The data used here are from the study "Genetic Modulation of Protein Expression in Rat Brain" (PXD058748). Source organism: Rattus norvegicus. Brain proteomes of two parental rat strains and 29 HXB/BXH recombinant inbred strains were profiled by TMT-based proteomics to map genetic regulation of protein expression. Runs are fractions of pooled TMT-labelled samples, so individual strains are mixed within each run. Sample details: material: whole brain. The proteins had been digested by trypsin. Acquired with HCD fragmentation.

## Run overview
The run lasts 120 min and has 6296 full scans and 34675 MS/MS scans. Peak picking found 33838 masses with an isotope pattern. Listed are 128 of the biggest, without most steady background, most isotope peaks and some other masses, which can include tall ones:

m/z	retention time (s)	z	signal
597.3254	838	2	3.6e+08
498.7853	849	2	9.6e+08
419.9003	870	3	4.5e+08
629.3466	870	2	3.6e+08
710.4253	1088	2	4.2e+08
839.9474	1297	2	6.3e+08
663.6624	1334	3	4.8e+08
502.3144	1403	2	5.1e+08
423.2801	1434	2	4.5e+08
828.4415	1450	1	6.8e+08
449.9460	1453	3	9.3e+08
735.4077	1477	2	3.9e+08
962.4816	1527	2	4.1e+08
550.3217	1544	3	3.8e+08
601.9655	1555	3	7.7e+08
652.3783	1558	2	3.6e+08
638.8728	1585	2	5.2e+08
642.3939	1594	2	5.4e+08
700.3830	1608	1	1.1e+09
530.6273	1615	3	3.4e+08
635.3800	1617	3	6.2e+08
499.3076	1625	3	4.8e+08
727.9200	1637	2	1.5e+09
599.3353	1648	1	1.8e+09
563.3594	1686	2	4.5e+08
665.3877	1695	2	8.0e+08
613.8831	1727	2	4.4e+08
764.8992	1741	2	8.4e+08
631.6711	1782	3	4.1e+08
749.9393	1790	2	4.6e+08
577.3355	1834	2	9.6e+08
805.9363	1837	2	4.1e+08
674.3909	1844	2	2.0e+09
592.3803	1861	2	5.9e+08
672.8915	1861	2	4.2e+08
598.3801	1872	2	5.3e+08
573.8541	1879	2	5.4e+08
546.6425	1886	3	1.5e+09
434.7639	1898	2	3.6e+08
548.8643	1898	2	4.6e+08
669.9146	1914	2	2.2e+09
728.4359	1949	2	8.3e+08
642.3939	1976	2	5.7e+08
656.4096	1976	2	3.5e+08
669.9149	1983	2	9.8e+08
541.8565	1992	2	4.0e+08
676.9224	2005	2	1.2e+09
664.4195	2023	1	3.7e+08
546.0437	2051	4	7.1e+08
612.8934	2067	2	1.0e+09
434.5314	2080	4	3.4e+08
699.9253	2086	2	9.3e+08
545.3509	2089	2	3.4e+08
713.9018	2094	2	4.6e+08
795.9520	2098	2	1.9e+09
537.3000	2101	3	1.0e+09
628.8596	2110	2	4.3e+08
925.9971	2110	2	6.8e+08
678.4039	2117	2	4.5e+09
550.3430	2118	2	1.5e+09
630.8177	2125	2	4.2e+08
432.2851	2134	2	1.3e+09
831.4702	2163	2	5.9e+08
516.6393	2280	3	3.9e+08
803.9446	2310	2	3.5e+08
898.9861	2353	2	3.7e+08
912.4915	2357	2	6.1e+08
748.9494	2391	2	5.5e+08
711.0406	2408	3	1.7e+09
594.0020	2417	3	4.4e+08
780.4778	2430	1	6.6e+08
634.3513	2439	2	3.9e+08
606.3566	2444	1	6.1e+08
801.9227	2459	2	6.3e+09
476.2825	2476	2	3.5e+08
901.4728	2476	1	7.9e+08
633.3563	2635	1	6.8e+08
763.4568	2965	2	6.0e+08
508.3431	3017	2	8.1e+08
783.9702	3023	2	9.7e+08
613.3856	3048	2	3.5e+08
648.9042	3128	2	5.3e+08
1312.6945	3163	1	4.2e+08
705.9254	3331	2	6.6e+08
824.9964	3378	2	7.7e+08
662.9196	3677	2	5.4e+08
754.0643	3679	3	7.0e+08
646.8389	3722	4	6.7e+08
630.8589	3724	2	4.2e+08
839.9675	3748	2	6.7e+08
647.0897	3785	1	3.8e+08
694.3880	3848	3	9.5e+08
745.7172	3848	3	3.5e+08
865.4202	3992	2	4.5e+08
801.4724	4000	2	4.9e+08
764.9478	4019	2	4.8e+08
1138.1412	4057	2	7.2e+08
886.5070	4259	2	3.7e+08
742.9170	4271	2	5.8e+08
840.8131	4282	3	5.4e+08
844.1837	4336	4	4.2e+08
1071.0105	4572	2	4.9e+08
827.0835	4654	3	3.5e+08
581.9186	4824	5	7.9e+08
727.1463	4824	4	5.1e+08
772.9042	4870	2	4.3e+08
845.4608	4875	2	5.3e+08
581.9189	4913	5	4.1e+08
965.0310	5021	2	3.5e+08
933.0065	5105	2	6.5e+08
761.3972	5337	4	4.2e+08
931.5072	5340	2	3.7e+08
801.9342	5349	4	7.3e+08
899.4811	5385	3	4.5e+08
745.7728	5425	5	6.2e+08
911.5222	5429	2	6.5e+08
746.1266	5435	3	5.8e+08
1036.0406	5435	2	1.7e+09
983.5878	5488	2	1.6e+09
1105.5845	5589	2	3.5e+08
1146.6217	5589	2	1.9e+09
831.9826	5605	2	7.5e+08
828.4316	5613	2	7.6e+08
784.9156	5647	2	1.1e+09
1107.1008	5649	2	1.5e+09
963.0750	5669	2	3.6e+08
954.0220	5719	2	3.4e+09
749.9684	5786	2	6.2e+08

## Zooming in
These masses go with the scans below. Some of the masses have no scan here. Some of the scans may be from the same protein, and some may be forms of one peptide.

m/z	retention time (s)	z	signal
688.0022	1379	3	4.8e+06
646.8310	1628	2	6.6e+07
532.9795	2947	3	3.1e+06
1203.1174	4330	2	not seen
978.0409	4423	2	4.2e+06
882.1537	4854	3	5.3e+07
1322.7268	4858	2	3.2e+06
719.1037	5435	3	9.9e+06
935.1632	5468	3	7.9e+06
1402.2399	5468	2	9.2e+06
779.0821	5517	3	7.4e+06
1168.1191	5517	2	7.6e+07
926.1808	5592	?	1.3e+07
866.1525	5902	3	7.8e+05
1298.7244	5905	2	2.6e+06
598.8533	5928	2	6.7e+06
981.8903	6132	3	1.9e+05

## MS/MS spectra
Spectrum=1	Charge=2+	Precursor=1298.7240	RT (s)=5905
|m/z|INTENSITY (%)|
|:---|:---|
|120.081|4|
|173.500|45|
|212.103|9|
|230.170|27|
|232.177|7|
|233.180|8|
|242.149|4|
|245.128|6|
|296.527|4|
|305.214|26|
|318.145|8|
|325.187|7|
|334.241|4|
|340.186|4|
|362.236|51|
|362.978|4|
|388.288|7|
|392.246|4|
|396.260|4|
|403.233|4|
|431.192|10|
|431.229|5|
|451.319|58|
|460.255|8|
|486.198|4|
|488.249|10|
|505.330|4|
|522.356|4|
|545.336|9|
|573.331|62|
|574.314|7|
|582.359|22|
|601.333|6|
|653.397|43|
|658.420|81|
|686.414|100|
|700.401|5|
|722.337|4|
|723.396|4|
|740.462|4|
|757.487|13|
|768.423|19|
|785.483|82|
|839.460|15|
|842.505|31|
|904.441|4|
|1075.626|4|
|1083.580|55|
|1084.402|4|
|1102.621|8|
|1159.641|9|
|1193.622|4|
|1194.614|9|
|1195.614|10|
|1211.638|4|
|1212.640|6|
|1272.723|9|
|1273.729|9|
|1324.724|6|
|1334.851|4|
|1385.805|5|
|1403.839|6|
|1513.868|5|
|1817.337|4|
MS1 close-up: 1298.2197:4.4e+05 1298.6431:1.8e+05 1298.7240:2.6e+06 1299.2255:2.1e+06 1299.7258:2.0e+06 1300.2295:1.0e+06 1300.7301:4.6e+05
First choice: (+304.21)-GPNIVGPYGILQPFADAMK(+304.21)
Probability correct: 99%
Assigned peaks:
686.41	b4
785.48	b5
658.42	a4
573.33	b3
451.32	y1
1083.58	y7
362.24	b1
653.40	y3
842.51	b6
305.21	intact tag
582.36	y2
768.42	y4
839.46	y5
757.49	a5
431.19	internal PFAD
1195.61	y8-NH3 iso1
545.34	a3
1159.64	b9
1273.73	b10 iso1
212.10	internal PN
1272.72	b10
1194.61	y8-NH3
318.15	internal GPY
1102.62	b8
325.19	internal PNI
1324.72	y9
245.13	internal PF
1385.81	b11
431.23	internal PYGI
1513.87	b12
242.15	internal LQ
1193.62	y8-H2O
334.24	a1
120.08	immonium F
1211.64	y8

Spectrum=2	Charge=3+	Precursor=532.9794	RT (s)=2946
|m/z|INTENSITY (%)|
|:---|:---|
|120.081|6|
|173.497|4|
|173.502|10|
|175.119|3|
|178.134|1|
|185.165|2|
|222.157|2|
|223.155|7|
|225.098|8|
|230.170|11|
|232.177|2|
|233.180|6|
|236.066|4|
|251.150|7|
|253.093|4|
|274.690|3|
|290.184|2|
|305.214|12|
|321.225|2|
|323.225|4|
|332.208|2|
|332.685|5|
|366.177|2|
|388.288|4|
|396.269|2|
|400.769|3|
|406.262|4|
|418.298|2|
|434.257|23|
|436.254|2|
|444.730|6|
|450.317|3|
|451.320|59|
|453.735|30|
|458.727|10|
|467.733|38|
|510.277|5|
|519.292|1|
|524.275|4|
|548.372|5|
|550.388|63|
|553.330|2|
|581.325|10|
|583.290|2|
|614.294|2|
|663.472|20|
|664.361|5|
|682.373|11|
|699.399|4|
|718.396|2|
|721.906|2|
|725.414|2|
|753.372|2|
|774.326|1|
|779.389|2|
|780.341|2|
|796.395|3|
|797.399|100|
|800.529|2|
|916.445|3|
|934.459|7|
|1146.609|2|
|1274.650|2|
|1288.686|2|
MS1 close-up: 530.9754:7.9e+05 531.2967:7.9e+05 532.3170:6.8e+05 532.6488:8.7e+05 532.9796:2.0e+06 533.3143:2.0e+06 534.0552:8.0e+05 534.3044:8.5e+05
First choice: (+304.21)-EFTDHLVK(+304.21)
Probability correct: 99%
Assigned peaks:
797.40	b4
550.39	y2
451.32	y1
467.73	b5^2+
434.26	b1
663.47	y3
305.21	intact tag
682.37	b3
458.73	b5-H2O^2+
581.33	b2
225.10	internal DH-CO
251.15	internal HL
223.16	internal HL-CO
934.46	b5
120.08	immonium F
664.36	b3-H2O
524.28	b6^2+
253.09	internal DH
406.26	a1
400.77	y4^2+
916.45	b5-H2O
779.39	b4-H2O
366.18	internal DHL
553.33	a2
800.53	y4
1146.61	b7

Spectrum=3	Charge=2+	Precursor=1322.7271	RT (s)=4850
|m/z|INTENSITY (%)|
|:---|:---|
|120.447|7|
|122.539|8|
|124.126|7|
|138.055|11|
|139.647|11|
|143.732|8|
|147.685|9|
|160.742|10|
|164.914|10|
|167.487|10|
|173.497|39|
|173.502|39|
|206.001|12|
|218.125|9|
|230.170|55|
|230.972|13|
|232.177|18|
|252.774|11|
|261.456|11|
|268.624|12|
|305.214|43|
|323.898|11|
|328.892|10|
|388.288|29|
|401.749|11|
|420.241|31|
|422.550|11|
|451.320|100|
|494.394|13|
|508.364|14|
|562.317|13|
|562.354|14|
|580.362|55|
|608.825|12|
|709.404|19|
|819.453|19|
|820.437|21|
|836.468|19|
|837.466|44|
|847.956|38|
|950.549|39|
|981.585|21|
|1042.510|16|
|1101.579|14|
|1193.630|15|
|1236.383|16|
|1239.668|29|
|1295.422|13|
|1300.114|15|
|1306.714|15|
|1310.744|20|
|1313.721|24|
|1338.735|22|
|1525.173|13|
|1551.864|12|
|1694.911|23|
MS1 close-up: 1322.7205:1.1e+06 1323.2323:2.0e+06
First choice: (+304.21)-DK(+304.21)EEEVIQDIQEEK(+304.21)
Probability correct: 99%
Assigned peaks:
451.32	y1
580.36	y2
837.47	y4
305.21	intact tag
950.55	y5
847.96	b9^2+
420.24	b1
1239.67	b5
1313.72	precursor-H2O^2+
1694.91	b9
1338.74	b6
820.44	y4-NH3
981.59	b3
1310.74	a6
709.40	y3
819.45	y4-H2O
1306.71	y8
1193.63	y7
562.35	y2-H2O

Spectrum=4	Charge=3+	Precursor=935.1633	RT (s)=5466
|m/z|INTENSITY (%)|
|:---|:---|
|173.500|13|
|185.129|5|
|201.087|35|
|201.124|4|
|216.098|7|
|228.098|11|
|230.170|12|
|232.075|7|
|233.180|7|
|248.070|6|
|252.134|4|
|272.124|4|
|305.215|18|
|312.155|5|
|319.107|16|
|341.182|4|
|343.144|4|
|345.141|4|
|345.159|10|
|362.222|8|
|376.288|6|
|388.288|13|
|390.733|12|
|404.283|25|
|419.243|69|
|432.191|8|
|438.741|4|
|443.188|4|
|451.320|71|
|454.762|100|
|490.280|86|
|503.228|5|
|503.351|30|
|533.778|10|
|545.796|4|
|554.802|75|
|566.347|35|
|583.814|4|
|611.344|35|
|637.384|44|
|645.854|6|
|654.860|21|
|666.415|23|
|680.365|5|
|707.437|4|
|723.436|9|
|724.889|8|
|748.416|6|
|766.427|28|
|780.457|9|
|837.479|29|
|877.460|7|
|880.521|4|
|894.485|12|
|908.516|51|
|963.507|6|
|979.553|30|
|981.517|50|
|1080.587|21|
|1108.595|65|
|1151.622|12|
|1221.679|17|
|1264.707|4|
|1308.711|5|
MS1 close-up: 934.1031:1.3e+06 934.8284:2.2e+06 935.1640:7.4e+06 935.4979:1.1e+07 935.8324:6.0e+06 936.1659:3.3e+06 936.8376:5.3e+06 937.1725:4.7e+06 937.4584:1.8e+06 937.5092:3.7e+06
First choice: (+304.21)-VVYGGGAAEISC(+57.02)ALAVSQEADK(+304.21)
Probability correct: 99%
Assigned peaks:
451.32	y1
1108.60	b9
908.52	b7
981.52	y6
637.38	y3
566.35	y2
201.09	internal AE
979.55	b8
503.35	b2
837.48	b6
766.43	y4
404.28	b1
666.42	b3
1080.59	y7
305.22	intact tag
1221.68	b10
319.11	internal SC(+57.02)A
1151.62	y8
894.49	y5
345.16	internal C(+57.02)AL
723.44	b4
780.46	b5
432.19	internal ISC(+57.02)A
216.10	internal SQ
232.08	internal C(+57.02)A
877.46	y5-NH3
376.29	a1
748.42	y4-H2O
248.07	internal SC(+57.02)
963.51	y6-H2O
185.13	internal AL
1308.71	b11
272.12	internal AAE
438.74	y5-H2O^2+
880.52	a7
345.14	internal SQE
1264.71	y9
201.12	internal IS

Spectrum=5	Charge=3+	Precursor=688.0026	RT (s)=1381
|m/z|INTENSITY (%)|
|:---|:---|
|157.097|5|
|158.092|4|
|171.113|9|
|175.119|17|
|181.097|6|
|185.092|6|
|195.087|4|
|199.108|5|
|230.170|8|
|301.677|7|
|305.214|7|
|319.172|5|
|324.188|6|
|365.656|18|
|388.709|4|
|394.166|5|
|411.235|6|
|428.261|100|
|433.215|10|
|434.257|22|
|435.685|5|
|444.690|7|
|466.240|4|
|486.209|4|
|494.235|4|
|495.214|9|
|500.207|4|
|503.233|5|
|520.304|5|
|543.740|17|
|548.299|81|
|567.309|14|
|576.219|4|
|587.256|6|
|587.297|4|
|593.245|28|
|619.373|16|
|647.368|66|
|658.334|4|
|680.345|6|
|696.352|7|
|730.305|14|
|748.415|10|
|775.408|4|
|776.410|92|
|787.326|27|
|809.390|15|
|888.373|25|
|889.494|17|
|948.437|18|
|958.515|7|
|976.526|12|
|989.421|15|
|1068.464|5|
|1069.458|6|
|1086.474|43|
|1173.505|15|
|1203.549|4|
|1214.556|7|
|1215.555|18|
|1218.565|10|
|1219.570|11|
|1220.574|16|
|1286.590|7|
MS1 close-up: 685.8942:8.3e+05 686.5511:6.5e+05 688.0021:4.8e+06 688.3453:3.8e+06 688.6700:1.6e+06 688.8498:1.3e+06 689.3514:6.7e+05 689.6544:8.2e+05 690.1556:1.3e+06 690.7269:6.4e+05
First choice: (+304.21)-ENVELSPTTGHC(+57.02)NSGR
Probability correct: 99%
Assigned peaks:
776.41	b4
548.30	b2
647.37	b3
1086.47	y10
593.25	y5
787.33	y7
888.37	y8
434.26	b1
365.66	y6^2+
175.12	y1
543.74	y10^2+
889.49	b5
619.37	a3
989.42	y9
1173.51	y11
730.31	y6
976.53	b6
748.42	a4
433.22	y4
171.11	internal PT-CO
495.21	y9^2+
444.69	y8^2+
1286.59	y12
958.52	b6-H2O
305.21	intact tag
181.10	internal PT-H2O
587.26	y11^2+
1069.46	y10-H2O iso1
185.09	internal SP
157.10	internal SP-CO
435.69	y8-H2O^2+
319.17	y3
394.17	y7^2+
199.11	internal PT
1068.46	y10-H2O
520.30	a2
195.09	internal GH
158.09	y1-NH3
486.21	y9-H2O^2+
494.24	internal PTTGH
576.22	y5-NH3
Further peaks fit a co-eluting peptide: (+304.21)-FDEHDGPVR [z=2] - y4 428.26, b2 567.31, y6 680.35, b3 696.35, y7 809.39, b5 948.44

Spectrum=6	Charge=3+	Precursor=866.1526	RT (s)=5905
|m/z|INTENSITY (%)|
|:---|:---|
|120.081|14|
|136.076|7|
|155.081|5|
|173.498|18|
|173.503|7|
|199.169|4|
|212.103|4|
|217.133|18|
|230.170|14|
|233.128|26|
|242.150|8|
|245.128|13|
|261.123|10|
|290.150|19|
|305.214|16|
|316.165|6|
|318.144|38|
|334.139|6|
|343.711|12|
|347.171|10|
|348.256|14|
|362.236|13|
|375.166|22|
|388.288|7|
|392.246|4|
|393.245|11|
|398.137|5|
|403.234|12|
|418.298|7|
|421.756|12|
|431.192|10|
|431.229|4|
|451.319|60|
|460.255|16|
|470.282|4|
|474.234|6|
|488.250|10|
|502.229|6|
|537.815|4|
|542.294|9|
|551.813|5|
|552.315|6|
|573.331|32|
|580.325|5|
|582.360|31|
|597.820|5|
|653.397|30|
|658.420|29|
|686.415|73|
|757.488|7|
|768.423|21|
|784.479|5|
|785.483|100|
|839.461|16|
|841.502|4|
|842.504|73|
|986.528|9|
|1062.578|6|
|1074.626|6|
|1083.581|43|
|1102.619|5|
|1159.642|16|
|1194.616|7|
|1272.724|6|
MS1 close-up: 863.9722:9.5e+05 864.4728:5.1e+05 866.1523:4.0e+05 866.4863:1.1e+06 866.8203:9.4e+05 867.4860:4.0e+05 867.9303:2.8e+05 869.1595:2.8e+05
Same neutral mass as scan 1, in a different charge state and at about the same time. Shared peaks include that scan's b9, b10, y1, y2, y3, y4, y5 and y7.
First choice: (+304.21)-GPNIVGPYGILQPFADAMK(+304.21)
Probability correct: 99%
Assigned peaks:
785.48	b5
686.42	b4
842.50	b6
451.32	y1
1083.58	y7
318.14	internal GPY
573.33	b3
582.36	y2
653.40	y3
658.42	a4
233.13	internal PY-CO
375.17	internal GPYG
768.42	y4
217.13	internal PF-CO
839.46	y5
1159.64	b9
305.21	intact tag
120.08	immonium F
245.13	internal PF
362.24	b1
261.12	internal PY
431.19	internal PFAD
986.53	y6
542.29	y7^2+
242.15	internal LQ
136.08	immonium Y
757.49	a5
1194.62	y8-NH3
334.14	internal FAD
502.23	internal PFADA
1272.72	b10
316.17	internal PFA
1074.63	a8
155.08	internal GP
1102.62	b8
212.10	internal PN
431.23	internal PYGI

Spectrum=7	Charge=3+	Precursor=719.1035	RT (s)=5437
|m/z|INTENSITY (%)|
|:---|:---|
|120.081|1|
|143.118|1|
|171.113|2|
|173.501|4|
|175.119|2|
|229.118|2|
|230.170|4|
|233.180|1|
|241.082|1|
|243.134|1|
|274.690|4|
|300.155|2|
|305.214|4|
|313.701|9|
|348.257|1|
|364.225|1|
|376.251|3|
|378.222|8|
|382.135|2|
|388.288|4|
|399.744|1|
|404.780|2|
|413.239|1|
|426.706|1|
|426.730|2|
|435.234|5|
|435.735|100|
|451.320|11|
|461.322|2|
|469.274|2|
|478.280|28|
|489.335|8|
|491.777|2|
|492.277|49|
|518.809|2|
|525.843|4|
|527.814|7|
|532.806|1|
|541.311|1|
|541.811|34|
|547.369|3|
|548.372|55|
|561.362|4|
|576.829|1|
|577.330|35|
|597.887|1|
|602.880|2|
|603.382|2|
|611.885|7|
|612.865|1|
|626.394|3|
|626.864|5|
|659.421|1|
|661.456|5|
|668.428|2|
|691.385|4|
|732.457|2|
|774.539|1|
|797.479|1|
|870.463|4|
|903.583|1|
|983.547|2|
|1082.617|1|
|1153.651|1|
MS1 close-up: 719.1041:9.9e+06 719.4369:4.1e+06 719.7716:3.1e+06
First choice: (+304.21)-AIHEDIVAVELLPK(+304.21)
Probability correct: 99%
Assigned peaks:
435.74	b5^2+
548.37	y2
492.28	b6^2+
577.33	b8^2+
541.81	b7^2+
451.32	y1
313.70	b3^2+
489.34	b2
378.22	b4^2+
661.46	y3
626.86	b9^2+
305.21	intact tag
691.39	b10^2+
870.46	b5
274.69	y2^2+
376.25	b1
626.39	b3
983.55	b6
426.73	b5-H2O^2+
382.14	internal HED
229.12	internal DI
300.16	internal AVE
171.11	internal VA
143.12	internal VA-CO
243.13	internal EL
413.24	internal AVEL
532.81	b7-H2O^2+
903.58	y5
1153.65	b8
774.54	y4
348.26	a1
1082.62	b7

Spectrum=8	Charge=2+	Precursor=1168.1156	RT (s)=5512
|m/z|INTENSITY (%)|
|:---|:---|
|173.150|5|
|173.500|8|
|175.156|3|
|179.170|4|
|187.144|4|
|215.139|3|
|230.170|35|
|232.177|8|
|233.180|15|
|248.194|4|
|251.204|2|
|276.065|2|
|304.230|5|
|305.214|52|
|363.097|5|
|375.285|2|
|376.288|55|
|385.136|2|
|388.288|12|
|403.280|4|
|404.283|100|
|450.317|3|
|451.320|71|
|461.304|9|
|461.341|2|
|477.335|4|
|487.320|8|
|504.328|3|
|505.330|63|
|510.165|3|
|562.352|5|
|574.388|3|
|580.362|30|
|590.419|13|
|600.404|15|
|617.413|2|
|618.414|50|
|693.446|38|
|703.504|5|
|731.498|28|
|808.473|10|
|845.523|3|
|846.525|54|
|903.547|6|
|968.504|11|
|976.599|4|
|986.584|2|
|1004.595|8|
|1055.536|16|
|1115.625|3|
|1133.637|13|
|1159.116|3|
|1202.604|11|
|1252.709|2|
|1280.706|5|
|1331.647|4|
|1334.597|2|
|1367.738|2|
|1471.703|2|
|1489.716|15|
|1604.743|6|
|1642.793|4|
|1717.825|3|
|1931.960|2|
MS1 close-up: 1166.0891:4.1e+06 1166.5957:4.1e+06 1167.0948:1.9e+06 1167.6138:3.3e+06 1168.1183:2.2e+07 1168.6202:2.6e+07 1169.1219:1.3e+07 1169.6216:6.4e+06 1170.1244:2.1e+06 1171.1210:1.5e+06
First choice: (+304.21)-VTLLDGTEFSC(+57.02)DLEK(+304.21)
Probability correct: 99%
Assigned peaks:
404.28	b1
451.32	y1
505.33	b2
376.29	a1
846.53	b5
305.21	intact tag
618.41	b3
693.45	y3
580.36	y2
731.50	b4
1055.54	y6
600.40	b3-H2O
1489.72	y10
590.42	a3
1133.64	b8
1202.60	y7
968.50	y5
808.47	y4
487.32	b2-H2O
1004.60	b7
903.55	b6
1604.74	y11
363.10	internal SC(+57.02)D
562.35	y2-H2O
1280.71	b9
703.50	a4
477.34	a2
1331.65	y8
976.60	a7
1642.79	b12
187.14	internal TL-CO
1159.12	precursor-H2O^2+
510.17	internal FSC(+57.02)D
215.14	internal TL
1115.63	b8-H2O
1717.83	y12
1471.70	y10-H2O
1931.96	y14
1252.71	a9
276.07	internal C(+57.02)D
986.58	b7-H2O
1367.74	b10

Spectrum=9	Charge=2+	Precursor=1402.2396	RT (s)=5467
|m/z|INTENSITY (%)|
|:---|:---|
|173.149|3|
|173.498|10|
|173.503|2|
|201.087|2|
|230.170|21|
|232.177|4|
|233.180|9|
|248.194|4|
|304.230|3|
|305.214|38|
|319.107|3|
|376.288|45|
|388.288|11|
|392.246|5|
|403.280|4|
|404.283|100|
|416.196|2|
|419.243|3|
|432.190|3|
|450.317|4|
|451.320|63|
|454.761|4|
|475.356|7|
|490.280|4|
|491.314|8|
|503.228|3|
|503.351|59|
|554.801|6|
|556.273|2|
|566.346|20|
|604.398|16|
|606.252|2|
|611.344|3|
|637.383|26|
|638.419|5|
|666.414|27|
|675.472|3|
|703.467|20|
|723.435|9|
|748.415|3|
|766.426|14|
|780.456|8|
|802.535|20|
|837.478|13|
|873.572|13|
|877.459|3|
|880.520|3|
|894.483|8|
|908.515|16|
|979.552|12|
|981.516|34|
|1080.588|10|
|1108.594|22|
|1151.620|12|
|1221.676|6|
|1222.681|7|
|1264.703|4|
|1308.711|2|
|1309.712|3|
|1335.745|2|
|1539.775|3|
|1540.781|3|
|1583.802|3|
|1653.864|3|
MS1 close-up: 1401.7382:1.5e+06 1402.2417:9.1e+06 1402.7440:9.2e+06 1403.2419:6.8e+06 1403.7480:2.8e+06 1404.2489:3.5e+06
The same neutral mass as scan 4, at another charge and at about the same time. The peaks in common include that scan's y2, y3, y4, y5, y6, y7, y8 and y9.
First choice: (+304.21)-VVYGGGAAEISC(+57.02)ALAVSQEADK(+304.21)
Probability correct: 99%
Assigned peaks:
404.28	b1
451.32	y1
503.35	b2
376.29	a1
305.21	intact tag
981.52	y6
666.41	b3
637.38	y3
1108.59	b9
566.35	y2
908.52	b7
766.43	y4
837.48	b6
1151.62	y8
979.55	b8
1080.59	y7
723.44	b4
780.46	b5
894.48	y5
475.36	a2
1222.68	b10 iso1
1221.68	b10
638.42	a3
1264.70	y9
880.52	a7
1540.78	b13 iso1
877.46	y5-NH3
1309.71	b11 iso1
1539.78	b13
319.11	internal SC(+57.02)A
432.19	internal ISC(+57.02)A
748.42	y4-H2O
1308.71	b11
1335.75	y10
201.09	internal AE
416.20	internal C(+57.02)ALA

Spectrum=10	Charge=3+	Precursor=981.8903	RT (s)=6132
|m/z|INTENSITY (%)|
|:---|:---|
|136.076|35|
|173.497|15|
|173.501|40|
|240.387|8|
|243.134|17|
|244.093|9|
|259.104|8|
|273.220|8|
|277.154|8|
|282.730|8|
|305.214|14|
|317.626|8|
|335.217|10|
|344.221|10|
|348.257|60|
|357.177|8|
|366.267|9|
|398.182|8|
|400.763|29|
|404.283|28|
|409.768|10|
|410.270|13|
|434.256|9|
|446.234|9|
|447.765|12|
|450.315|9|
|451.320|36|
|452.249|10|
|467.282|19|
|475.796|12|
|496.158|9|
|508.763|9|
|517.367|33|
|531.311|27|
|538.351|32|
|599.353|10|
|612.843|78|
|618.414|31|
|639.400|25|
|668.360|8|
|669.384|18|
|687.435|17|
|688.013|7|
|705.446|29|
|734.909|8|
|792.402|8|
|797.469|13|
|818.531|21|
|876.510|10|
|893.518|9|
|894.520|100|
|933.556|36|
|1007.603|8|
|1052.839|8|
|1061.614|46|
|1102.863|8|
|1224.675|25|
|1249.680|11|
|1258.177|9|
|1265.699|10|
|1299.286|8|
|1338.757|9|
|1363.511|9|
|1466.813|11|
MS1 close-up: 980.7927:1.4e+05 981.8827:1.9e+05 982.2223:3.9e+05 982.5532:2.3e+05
First choice: (+304.21)-VLTSLDQYLELVGNSLPGTTSK(+304.21)
Probability correct: 99%
Assigned peaks:
894.52	y6
1061.61	b7
933.56	b6
451.32	y1
136.08	immonium Y
517.37	b2
538.35	y2
618.41	b3
705.45	b4
404.28	b1
1224.68	b8
639.40	y3
818.53	b5
687.44	b4-H2O
243.13	internal LE
305.21	intact tag
797.47	y5
447.77	y6^2+
1466.81	b10
1265.70	y10
876.51	y6-H2O
244.09	internal DQ
1007.60	y7
357.18	internal LDQ
259.10	internal GNS
277.15	internal YL

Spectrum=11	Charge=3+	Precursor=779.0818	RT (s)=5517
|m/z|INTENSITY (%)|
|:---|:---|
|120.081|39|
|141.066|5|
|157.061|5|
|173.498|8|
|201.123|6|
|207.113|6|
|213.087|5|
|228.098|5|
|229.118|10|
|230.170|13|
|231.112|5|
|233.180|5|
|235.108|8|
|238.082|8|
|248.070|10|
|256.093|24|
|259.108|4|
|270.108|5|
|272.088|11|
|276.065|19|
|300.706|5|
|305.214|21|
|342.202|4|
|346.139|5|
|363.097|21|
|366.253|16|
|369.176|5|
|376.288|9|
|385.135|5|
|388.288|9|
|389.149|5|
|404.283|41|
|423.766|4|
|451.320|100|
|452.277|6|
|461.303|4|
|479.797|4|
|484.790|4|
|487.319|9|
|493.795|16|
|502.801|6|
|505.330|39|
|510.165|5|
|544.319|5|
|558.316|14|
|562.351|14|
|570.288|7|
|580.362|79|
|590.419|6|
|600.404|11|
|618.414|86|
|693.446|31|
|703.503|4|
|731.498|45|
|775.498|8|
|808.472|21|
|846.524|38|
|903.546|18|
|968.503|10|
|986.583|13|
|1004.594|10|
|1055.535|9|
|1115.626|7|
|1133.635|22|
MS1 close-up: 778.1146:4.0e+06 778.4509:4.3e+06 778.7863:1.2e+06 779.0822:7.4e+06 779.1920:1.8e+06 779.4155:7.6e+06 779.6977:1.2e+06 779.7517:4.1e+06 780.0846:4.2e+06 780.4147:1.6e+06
The same neutral mass as scan 8, in a different charge state and at about the same time. Shared peaks include scan 8's b7, b8, y1, y2, y3, y4, y5 and y6.
First choice: (+304.21)-VTLLDGTEFSC(+57.02)DLEK(+304.21)
Probability correct: 99%
Assigned peaks:
451.32	y1
618.41	b3
580.36	y2
731.50	b4
404.28	b1
120.08	immonium F
505.33	b2
846.52	b5
693.45	y3
1133.64	b8
305.21	intact tag
363.10	internal SC(+57.02)D
808.47	y4
276.07	internal C(+57.02)D
903.55	b6
562.35	y2-H2O
986.58	b7-H2O
600.40	b3-H2O
248.07	internal SC(+57.02)
1004.59	b7
968.50	y5
229.12	internal LD
376.29	a1
1055.54	y6
487.32	b2-H2O
235.11	internal FS
1115.63	b8-H2O
201.12	internal LD-CO
207.11	internal FS-CO
590.42	a3
389.15	internal C(+57.02)DL
510.17	internal FSC(+57.02)D
703.50	a4
342.20	internal LLD

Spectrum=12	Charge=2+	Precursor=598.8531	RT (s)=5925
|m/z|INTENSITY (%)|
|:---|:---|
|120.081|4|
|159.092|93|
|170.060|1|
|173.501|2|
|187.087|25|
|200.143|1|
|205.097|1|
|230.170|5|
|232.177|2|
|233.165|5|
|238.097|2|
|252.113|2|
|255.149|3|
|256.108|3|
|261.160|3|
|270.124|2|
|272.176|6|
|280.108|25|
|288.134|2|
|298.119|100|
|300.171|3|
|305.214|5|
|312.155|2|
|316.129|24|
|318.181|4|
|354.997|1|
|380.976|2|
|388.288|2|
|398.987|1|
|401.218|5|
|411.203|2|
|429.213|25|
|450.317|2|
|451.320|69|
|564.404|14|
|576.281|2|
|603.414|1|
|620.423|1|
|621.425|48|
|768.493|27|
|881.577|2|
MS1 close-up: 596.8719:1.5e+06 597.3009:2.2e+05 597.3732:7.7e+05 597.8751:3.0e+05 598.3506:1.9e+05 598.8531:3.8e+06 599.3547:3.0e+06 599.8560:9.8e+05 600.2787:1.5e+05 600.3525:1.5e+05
First choice: (+42.01)-SWLFGIK(+304.21)
Probability correct: 99%
Assigned peaks:
298.12	b2-H2O
159.09	immonium W
451.32	y1
621.43	y3
768.49	y4
429.21	b3
316.13	b2
564.40	y2
272.18	internal WL-CO
401.22	a3
233.17	internal LF-CO
305.21	intact tag
120.08	immonium F
318.18	internal LFG
261.16	internal LF
300.17	internal WL
576.28	b4
288.13	a2
881.58	y5
411.20	b3-H2O
205.10	internal FG
603.41	y3-H2O

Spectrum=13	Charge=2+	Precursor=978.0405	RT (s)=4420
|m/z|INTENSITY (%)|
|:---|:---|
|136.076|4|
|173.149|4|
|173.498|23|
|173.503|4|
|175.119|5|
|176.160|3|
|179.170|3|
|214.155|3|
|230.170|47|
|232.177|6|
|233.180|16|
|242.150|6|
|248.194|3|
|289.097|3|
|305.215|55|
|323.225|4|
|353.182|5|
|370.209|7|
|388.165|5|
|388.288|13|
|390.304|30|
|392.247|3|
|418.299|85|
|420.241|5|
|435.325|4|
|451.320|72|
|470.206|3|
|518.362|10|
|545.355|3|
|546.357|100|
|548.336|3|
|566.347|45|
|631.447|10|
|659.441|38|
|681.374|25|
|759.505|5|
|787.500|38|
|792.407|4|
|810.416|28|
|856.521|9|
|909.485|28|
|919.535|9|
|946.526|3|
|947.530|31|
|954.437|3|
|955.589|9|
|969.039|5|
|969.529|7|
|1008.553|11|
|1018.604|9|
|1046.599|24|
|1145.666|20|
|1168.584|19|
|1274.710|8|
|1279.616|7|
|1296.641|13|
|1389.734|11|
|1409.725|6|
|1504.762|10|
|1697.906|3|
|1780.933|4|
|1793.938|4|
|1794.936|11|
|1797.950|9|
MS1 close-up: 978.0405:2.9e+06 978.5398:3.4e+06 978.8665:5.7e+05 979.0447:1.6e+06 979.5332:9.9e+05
First choice: (+304.21)-LQIQC(+57.02)VVEDDK(+304.21)
Probability correct: 99%
Assigned peaks:
546.36	b2
418.30	b1
451.32	y1
305.22	intact tag
566.35	y2
659.44	b3
787.50	b4
947.53	b5
390.30	a1
909.49	y5
810.42	y4
681.37	y3
1046.60	b6
1145.67	b7
1168.58	y7
1296.64	y8
1389.73	b9
1008.55	y6
1504.76	b10
631.45	a3
518.36	a2
919.54	a5
1018.60	a6
1274.71	b8
969.53	precursor-NH3^2+
1279.62	y8-NH3
370.21	internal QIQ
1409.73	y9
242.15	internal QI
388.17	internal QC(+57.02)V
759.51	a4
969.04	precursor-H2O^2+
792.41	y4-H2O
289.10	internal QC(+57.02)
214.16	internal QI-CO
548.34	y2-H2O

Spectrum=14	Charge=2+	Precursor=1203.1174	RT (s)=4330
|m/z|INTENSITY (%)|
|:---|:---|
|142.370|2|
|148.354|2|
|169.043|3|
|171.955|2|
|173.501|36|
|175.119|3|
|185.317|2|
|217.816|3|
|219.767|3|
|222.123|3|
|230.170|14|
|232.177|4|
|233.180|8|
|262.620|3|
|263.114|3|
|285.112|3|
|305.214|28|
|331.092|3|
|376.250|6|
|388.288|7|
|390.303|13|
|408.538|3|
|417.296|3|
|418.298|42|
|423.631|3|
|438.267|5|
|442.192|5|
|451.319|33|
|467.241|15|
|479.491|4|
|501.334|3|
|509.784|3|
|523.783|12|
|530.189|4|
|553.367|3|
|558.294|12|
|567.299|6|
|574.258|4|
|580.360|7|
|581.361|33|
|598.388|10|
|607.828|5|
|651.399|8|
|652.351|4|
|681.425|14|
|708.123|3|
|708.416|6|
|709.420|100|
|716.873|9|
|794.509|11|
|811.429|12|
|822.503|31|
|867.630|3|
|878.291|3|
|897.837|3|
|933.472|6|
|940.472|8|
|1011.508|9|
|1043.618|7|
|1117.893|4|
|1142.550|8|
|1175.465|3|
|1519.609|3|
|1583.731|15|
First choice: (+304.21)-LYQIPQTDMAEC(+57.02)AEK(+304.21)
Probability correct: 99%
Assigned peaks:
709.42	b3
418.30	b1
451.32	y1
581.36	b2
822.50	b4
305.21	intact tag
1583.73	y11
681.43	a3
390.30	a1
811.43	y4
794.51	a4
1011.51	y6
651.40	y3
940.47	y5
1142.55	y7
580.36	y2
442.19	internal PQTD
553.37	a2

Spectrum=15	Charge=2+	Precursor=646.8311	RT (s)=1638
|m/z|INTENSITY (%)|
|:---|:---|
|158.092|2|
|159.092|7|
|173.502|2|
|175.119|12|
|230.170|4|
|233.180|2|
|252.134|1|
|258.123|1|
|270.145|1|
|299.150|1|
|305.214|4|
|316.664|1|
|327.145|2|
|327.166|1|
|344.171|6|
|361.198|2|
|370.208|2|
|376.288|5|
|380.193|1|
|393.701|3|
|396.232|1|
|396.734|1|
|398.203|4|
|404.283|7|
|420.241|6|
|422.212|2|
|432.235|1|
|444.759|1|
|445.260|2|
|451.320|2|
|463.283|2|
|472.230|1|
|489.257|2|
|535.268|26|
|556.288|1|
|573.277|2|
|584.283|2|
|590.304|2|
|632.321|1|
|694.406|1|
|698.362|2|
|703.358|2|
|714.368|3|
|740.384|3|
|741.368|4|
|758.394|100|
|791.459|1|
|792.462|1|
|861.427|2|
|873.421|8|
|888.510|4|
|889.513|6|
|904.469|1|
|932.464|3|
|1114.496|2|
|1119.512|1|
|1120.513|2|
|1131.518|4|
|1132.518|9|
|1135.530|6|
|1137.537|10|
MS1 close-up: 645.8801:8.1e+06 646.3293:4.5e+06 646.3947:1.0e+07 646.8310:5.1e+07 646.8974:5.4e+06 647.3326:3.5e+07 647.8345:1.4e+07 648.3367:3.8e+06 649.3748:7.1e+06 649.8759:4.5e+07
First choice: (+304.21)-DDPATGAWR
Probability correct: 99%
Assigned peaks:
758.39	y7
535.27	b2
175.12	y1
873.42	y8
159.09	immonium W
420.24	b1
344.17	y2-NH3
305.21	intact tag
741.37	y7-NH3
398.20	internal PATGA
932.46	b7
740.38	y7-H2O
158.09	y1-NH3
489.26	y4
361.20	y2
861.43	b6
703.36	b4
584.28	internal PATGAW
590.30	y5
573.28	y5-NH3
270.15	internal PAT
472.23	y4-NH3
327.17	internal PATG
432.24	y3
252.13	internal PAT-H2O
632.32	b3
258.12	internal AW
904.47	a7

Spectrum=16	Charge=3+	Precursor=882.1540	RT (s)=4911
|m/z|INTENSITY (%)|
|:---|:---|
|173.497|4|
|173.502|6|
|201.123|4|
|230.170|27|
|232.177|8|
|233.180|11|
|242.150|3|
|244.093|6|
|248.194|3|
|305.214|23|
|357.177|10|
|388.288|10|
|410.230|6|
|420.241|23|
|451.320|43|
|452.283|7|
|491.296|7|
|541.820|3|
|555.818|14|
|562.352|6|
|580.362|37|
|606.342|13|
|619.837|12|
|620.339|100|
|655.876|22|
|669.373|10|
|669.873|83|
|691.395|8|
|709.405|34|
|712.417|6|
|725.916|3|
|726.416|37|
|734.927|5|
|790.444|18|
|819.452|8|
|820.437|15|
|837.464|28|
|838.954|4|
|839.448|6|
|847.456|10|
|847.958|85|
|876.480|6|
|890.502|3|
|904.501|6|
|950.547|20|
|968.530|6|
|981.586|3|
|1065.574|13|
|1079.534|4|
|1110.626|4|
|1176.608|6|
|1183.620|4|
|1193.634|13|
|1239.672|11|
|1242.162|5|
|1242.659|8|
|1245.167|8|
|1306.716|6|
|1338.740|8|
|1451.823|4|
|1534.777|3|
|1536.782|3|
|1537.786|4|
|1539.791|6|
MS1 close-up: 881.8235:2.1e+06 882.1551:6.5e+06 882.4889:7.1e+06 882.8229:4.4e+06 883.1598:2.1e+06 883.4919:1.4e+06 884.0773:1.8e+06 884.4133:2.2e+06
The same neutral mass as scan 3, at another charge. The peaks in common include scan 3's b9^2+, y1, y2, y3, y4, y5, y7 and y8.
First choice: (+304.21)-DK(+304.21)EEEVIQDIQEEK(+304.21)
Probability correct: 99%
Assigned peaks:
620.34	b5^2+
847.96	b9^2+
669.87	b6^2+
451.32	y1
580.36	y2
726.42	b7^2+
709.41	y3
837.46	y4
305.21	intact tag
420.24	b1
950.55	y5
790.44	b8^2+
820.44	y4-NH3
555.82	b4^2+
1193.63	y7
1065.57	y6
1239.67	b5
357.18	internal IQD
691.40	y3-H2O
819.45	y4-H2O
1338.74	b6
491.30	b3^2+
839.45	b9-NH3^2+
244.09	internal QD
410.23	y4-H2O^2+
1176.61	y7-NH3
968.53	b11^2+
876.48	precursor-NH3^3+
1306.72	y8
562.35	y2-H2O
904.50	b10^2+
1451.82	b7
838.95	b9-H2O^2+
1110.63	b4
981.59	b3
242.15	internal IQ

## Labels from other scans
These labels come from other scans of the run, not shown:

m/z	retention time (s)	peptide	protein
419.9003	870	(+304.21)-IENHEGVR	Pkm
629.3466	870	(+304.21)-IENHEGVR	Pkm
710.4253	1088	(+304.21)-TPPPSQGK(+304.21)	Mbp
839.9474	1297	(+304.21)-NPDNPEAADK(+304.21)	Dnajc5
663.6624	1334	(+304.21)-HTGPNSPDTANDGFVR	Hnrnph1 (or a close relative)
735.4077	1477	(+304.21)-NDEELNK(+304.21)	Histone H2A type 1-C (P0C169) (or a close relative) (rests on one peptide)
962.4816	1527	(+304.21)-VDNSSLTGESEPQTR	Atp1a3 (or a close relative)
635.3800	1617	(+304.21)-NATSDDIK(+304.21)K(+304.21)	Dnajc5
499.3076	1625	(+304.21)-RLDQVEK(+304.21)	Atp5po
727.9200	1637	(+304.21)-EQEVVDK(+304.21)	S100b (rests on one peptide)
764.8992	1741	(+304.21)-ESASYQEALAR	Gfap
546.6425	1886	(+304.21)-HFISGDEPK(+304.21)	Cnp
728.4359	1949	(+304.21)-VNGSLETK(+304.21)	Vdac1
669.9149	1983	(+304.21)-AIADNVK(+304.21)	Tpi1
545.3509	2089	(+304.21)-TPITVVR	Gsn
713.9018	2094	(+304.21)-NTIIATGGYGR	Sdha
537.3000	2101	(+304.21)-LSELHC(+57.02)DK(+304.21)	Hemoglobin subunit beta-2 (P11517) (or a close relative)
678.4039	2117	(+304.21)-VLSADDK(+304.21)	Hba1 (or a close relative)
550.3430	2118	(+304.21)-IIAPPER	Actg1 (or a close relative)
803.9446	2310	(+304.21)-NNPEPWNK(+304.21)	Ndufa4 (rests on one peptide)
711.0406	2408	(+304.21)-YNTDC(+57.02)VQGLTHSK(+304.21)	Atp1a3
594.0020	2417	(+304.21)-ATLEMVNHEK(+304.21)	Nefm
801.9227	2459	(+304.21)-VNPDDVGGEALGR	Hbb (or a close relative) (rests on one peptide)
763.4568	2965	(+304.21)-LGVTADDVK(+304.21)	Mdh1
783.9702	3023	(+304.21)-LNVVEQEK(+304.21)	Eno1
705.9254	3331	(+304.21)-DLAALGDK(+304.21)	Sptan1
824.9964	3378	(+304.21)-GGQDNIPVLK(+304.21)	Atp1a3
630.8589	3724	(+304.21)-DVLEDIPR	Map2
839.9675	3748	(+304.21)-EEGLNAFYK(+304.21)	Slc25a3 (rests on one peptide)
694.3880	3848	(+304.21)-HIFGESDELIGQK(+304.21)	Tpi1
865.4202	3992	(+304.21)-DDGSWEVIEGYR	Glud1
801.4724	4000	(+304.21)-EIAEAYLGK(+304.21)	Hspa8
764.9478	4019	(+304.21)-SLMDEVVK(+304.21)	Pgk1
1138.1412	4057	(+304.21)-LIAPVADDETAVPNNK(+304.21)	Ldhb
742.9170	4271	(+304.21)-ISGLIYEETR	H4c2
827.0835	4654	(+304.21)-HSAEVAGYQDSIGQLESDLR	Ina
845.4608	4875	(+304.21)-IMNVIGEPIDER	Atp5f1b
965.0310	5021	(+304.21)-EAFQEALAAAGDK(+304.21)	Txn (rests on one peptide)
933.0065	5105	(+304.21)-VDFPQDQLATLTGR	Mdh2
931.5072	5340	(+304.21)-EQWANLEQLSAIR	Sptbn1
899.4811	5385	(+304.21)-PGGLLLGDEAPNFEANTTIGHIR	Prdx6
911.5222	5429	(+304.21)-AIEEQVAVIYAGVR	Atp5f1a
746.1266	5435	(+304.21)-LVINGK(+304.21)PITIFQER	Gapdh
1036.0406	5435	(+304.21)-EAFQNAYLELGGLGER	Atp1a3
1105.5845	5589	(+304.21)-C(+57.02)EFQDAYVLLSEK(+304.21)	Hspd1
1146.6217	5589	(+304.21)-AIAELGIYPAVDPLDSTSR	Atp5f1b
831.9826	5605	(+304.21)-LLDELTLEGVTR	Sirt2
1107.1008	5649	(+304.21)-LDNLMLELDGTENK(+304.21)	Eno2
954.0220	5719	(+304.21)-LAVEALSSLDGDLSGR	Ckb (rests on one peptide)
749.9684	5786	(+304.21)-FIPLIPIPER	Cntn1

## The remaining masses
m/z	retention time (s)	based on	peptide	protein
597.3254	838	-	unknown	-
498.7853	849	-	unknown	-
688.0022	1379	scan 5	(+304.21)-ENVELSPTTGHC(+57.02)NSGR	Nf1
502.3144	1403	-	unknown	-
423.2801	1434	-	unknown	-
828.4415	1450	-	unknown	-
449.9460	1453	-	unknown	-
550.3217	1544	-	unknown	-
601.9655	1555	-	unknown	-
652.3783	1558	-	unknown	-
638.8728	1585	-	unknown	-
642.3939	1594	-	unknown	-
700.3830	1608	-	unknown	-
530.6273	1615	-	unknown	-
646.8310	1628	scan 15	(+304.21)-DDPATGAWR	Cdh13
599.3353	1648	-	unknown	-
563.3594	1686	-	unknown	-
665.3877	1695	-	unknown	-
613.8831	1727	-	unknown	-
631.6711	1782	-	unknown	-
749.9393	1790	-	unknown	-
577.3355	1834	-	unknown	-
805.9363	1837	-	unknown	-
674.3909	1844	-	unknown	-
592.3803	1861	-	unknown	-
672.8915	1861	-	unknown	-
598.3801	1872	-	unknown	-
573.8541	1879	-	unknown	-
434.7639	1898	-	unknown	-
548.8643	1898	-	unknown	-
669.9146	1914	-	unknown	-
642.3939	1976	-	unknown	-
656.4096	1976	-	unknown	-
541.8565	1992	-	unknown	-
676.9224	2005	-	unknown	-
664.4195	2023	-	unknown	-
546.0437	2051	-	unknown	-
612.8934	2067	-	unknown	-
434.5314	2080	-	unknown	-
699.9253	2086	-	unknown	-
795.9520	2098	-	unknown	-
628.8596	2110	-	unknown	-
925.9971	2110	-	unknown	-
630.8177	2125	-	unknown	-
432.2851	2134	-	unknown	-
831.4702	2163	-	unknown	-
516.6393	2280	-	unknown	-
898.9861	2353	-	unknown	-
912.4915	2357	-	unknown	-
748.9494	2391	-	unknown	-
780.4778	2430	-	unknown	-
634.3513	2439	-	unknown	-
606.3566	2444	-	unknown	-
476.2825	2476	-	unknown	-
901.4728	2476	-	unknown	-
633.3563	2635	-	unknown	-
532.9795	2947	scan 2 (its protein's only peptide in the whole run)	(+304.21)-EFTDHLVK(+304.21)	Rps2 (rests on one peptide)
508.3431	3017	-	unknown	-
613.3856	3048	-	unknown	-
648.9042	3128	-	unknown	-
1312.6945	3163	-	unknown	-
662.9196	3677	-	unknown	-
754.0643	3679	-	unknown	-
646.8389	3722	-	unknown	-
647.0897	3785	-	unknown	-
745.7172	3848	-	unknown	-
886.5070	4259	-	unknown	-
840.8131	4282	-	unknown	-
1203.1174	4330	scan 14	(+304.21)-LYQIPQTDMAEC(+57.02)AEK(+304.21)	a variant or close relative of Nf1
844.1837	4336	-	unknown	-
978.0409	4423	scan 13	(+304.21)-LQIQC(+57.02)VVEDDK(+304.21)	Eef1d (or a close relative)
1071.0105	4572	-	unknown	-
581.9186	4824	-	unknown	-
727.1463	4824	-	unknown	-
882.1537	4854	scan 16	(+304.21)-DK(+304.21)EEEVIQDIQEEK(+304.21)	Epb41l2
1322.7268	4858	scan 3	(+304.21)-DK(+304.21)EEEVIQDIQEEK(+304.21)	Epb41l2
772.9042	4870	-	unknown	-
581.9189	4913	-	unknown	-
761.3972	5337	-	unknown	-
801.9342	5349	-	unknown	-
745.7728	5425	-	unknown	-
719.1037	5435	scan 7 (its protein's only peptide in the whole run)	(+304.21)-AIHEDIVAVELLPK(+304.21)	Dis3 (rests on one peptide)
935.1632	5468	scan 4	(+304.21)-VVYGGGAAEISC(+57.02)ALAVSQEADK(+304.21)	Cct5
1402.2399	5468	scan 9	(+304.21)-VVYGGGAAEISC(+57.02)ALAVSQEADK(+304.21)	Cct5
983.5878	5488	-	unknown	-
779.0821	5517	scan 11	(+304.21)-VTLLDGTEFSC(+57.02)DLEK(+304.21)	Epb41l2
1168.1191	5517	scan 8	(+304.21)-VTLLDGTEFSC(+57.02)DLEK(+304.21)	Epb41l2
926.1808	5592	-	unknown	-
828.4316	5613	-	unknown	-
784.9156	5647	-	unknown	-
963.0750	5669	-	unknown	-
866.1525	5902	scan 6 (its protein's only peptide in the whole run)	(+304.21)-GPNIVGPYGILQPFADAMK(+304.21)	Mt-nd1 (rests on one peptide)
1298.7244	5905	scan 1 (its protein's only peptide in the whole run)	(+304.21)-GPNIVGPYGILQPFADAMK(+304.21)	Mt-nd1 (rests on one peptide)
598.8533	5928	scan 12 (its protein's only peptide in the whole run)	(+42.01)-SWLFGIK(+304.21)	Atad3a (rests on one peptide)
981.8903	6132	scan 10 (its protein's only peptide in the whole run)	(+304.21)-VLTSLDQYLELVGNSLPGTTSK(+304.21)	Niban2 (rests on one peptide)

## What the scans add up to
- Scans 3, 8, 11 and 16: 2 peptides of Erythrocyte membrane protein band 4.1-like 2 (Epb41l2, A0A0G2K162). These scans cover residues 166-179 and 217-231 of its 1048 residues.
- Scans 5 and 14: 2 peptides of Neurofibromin (Nf1, P97526) or of its close relatives.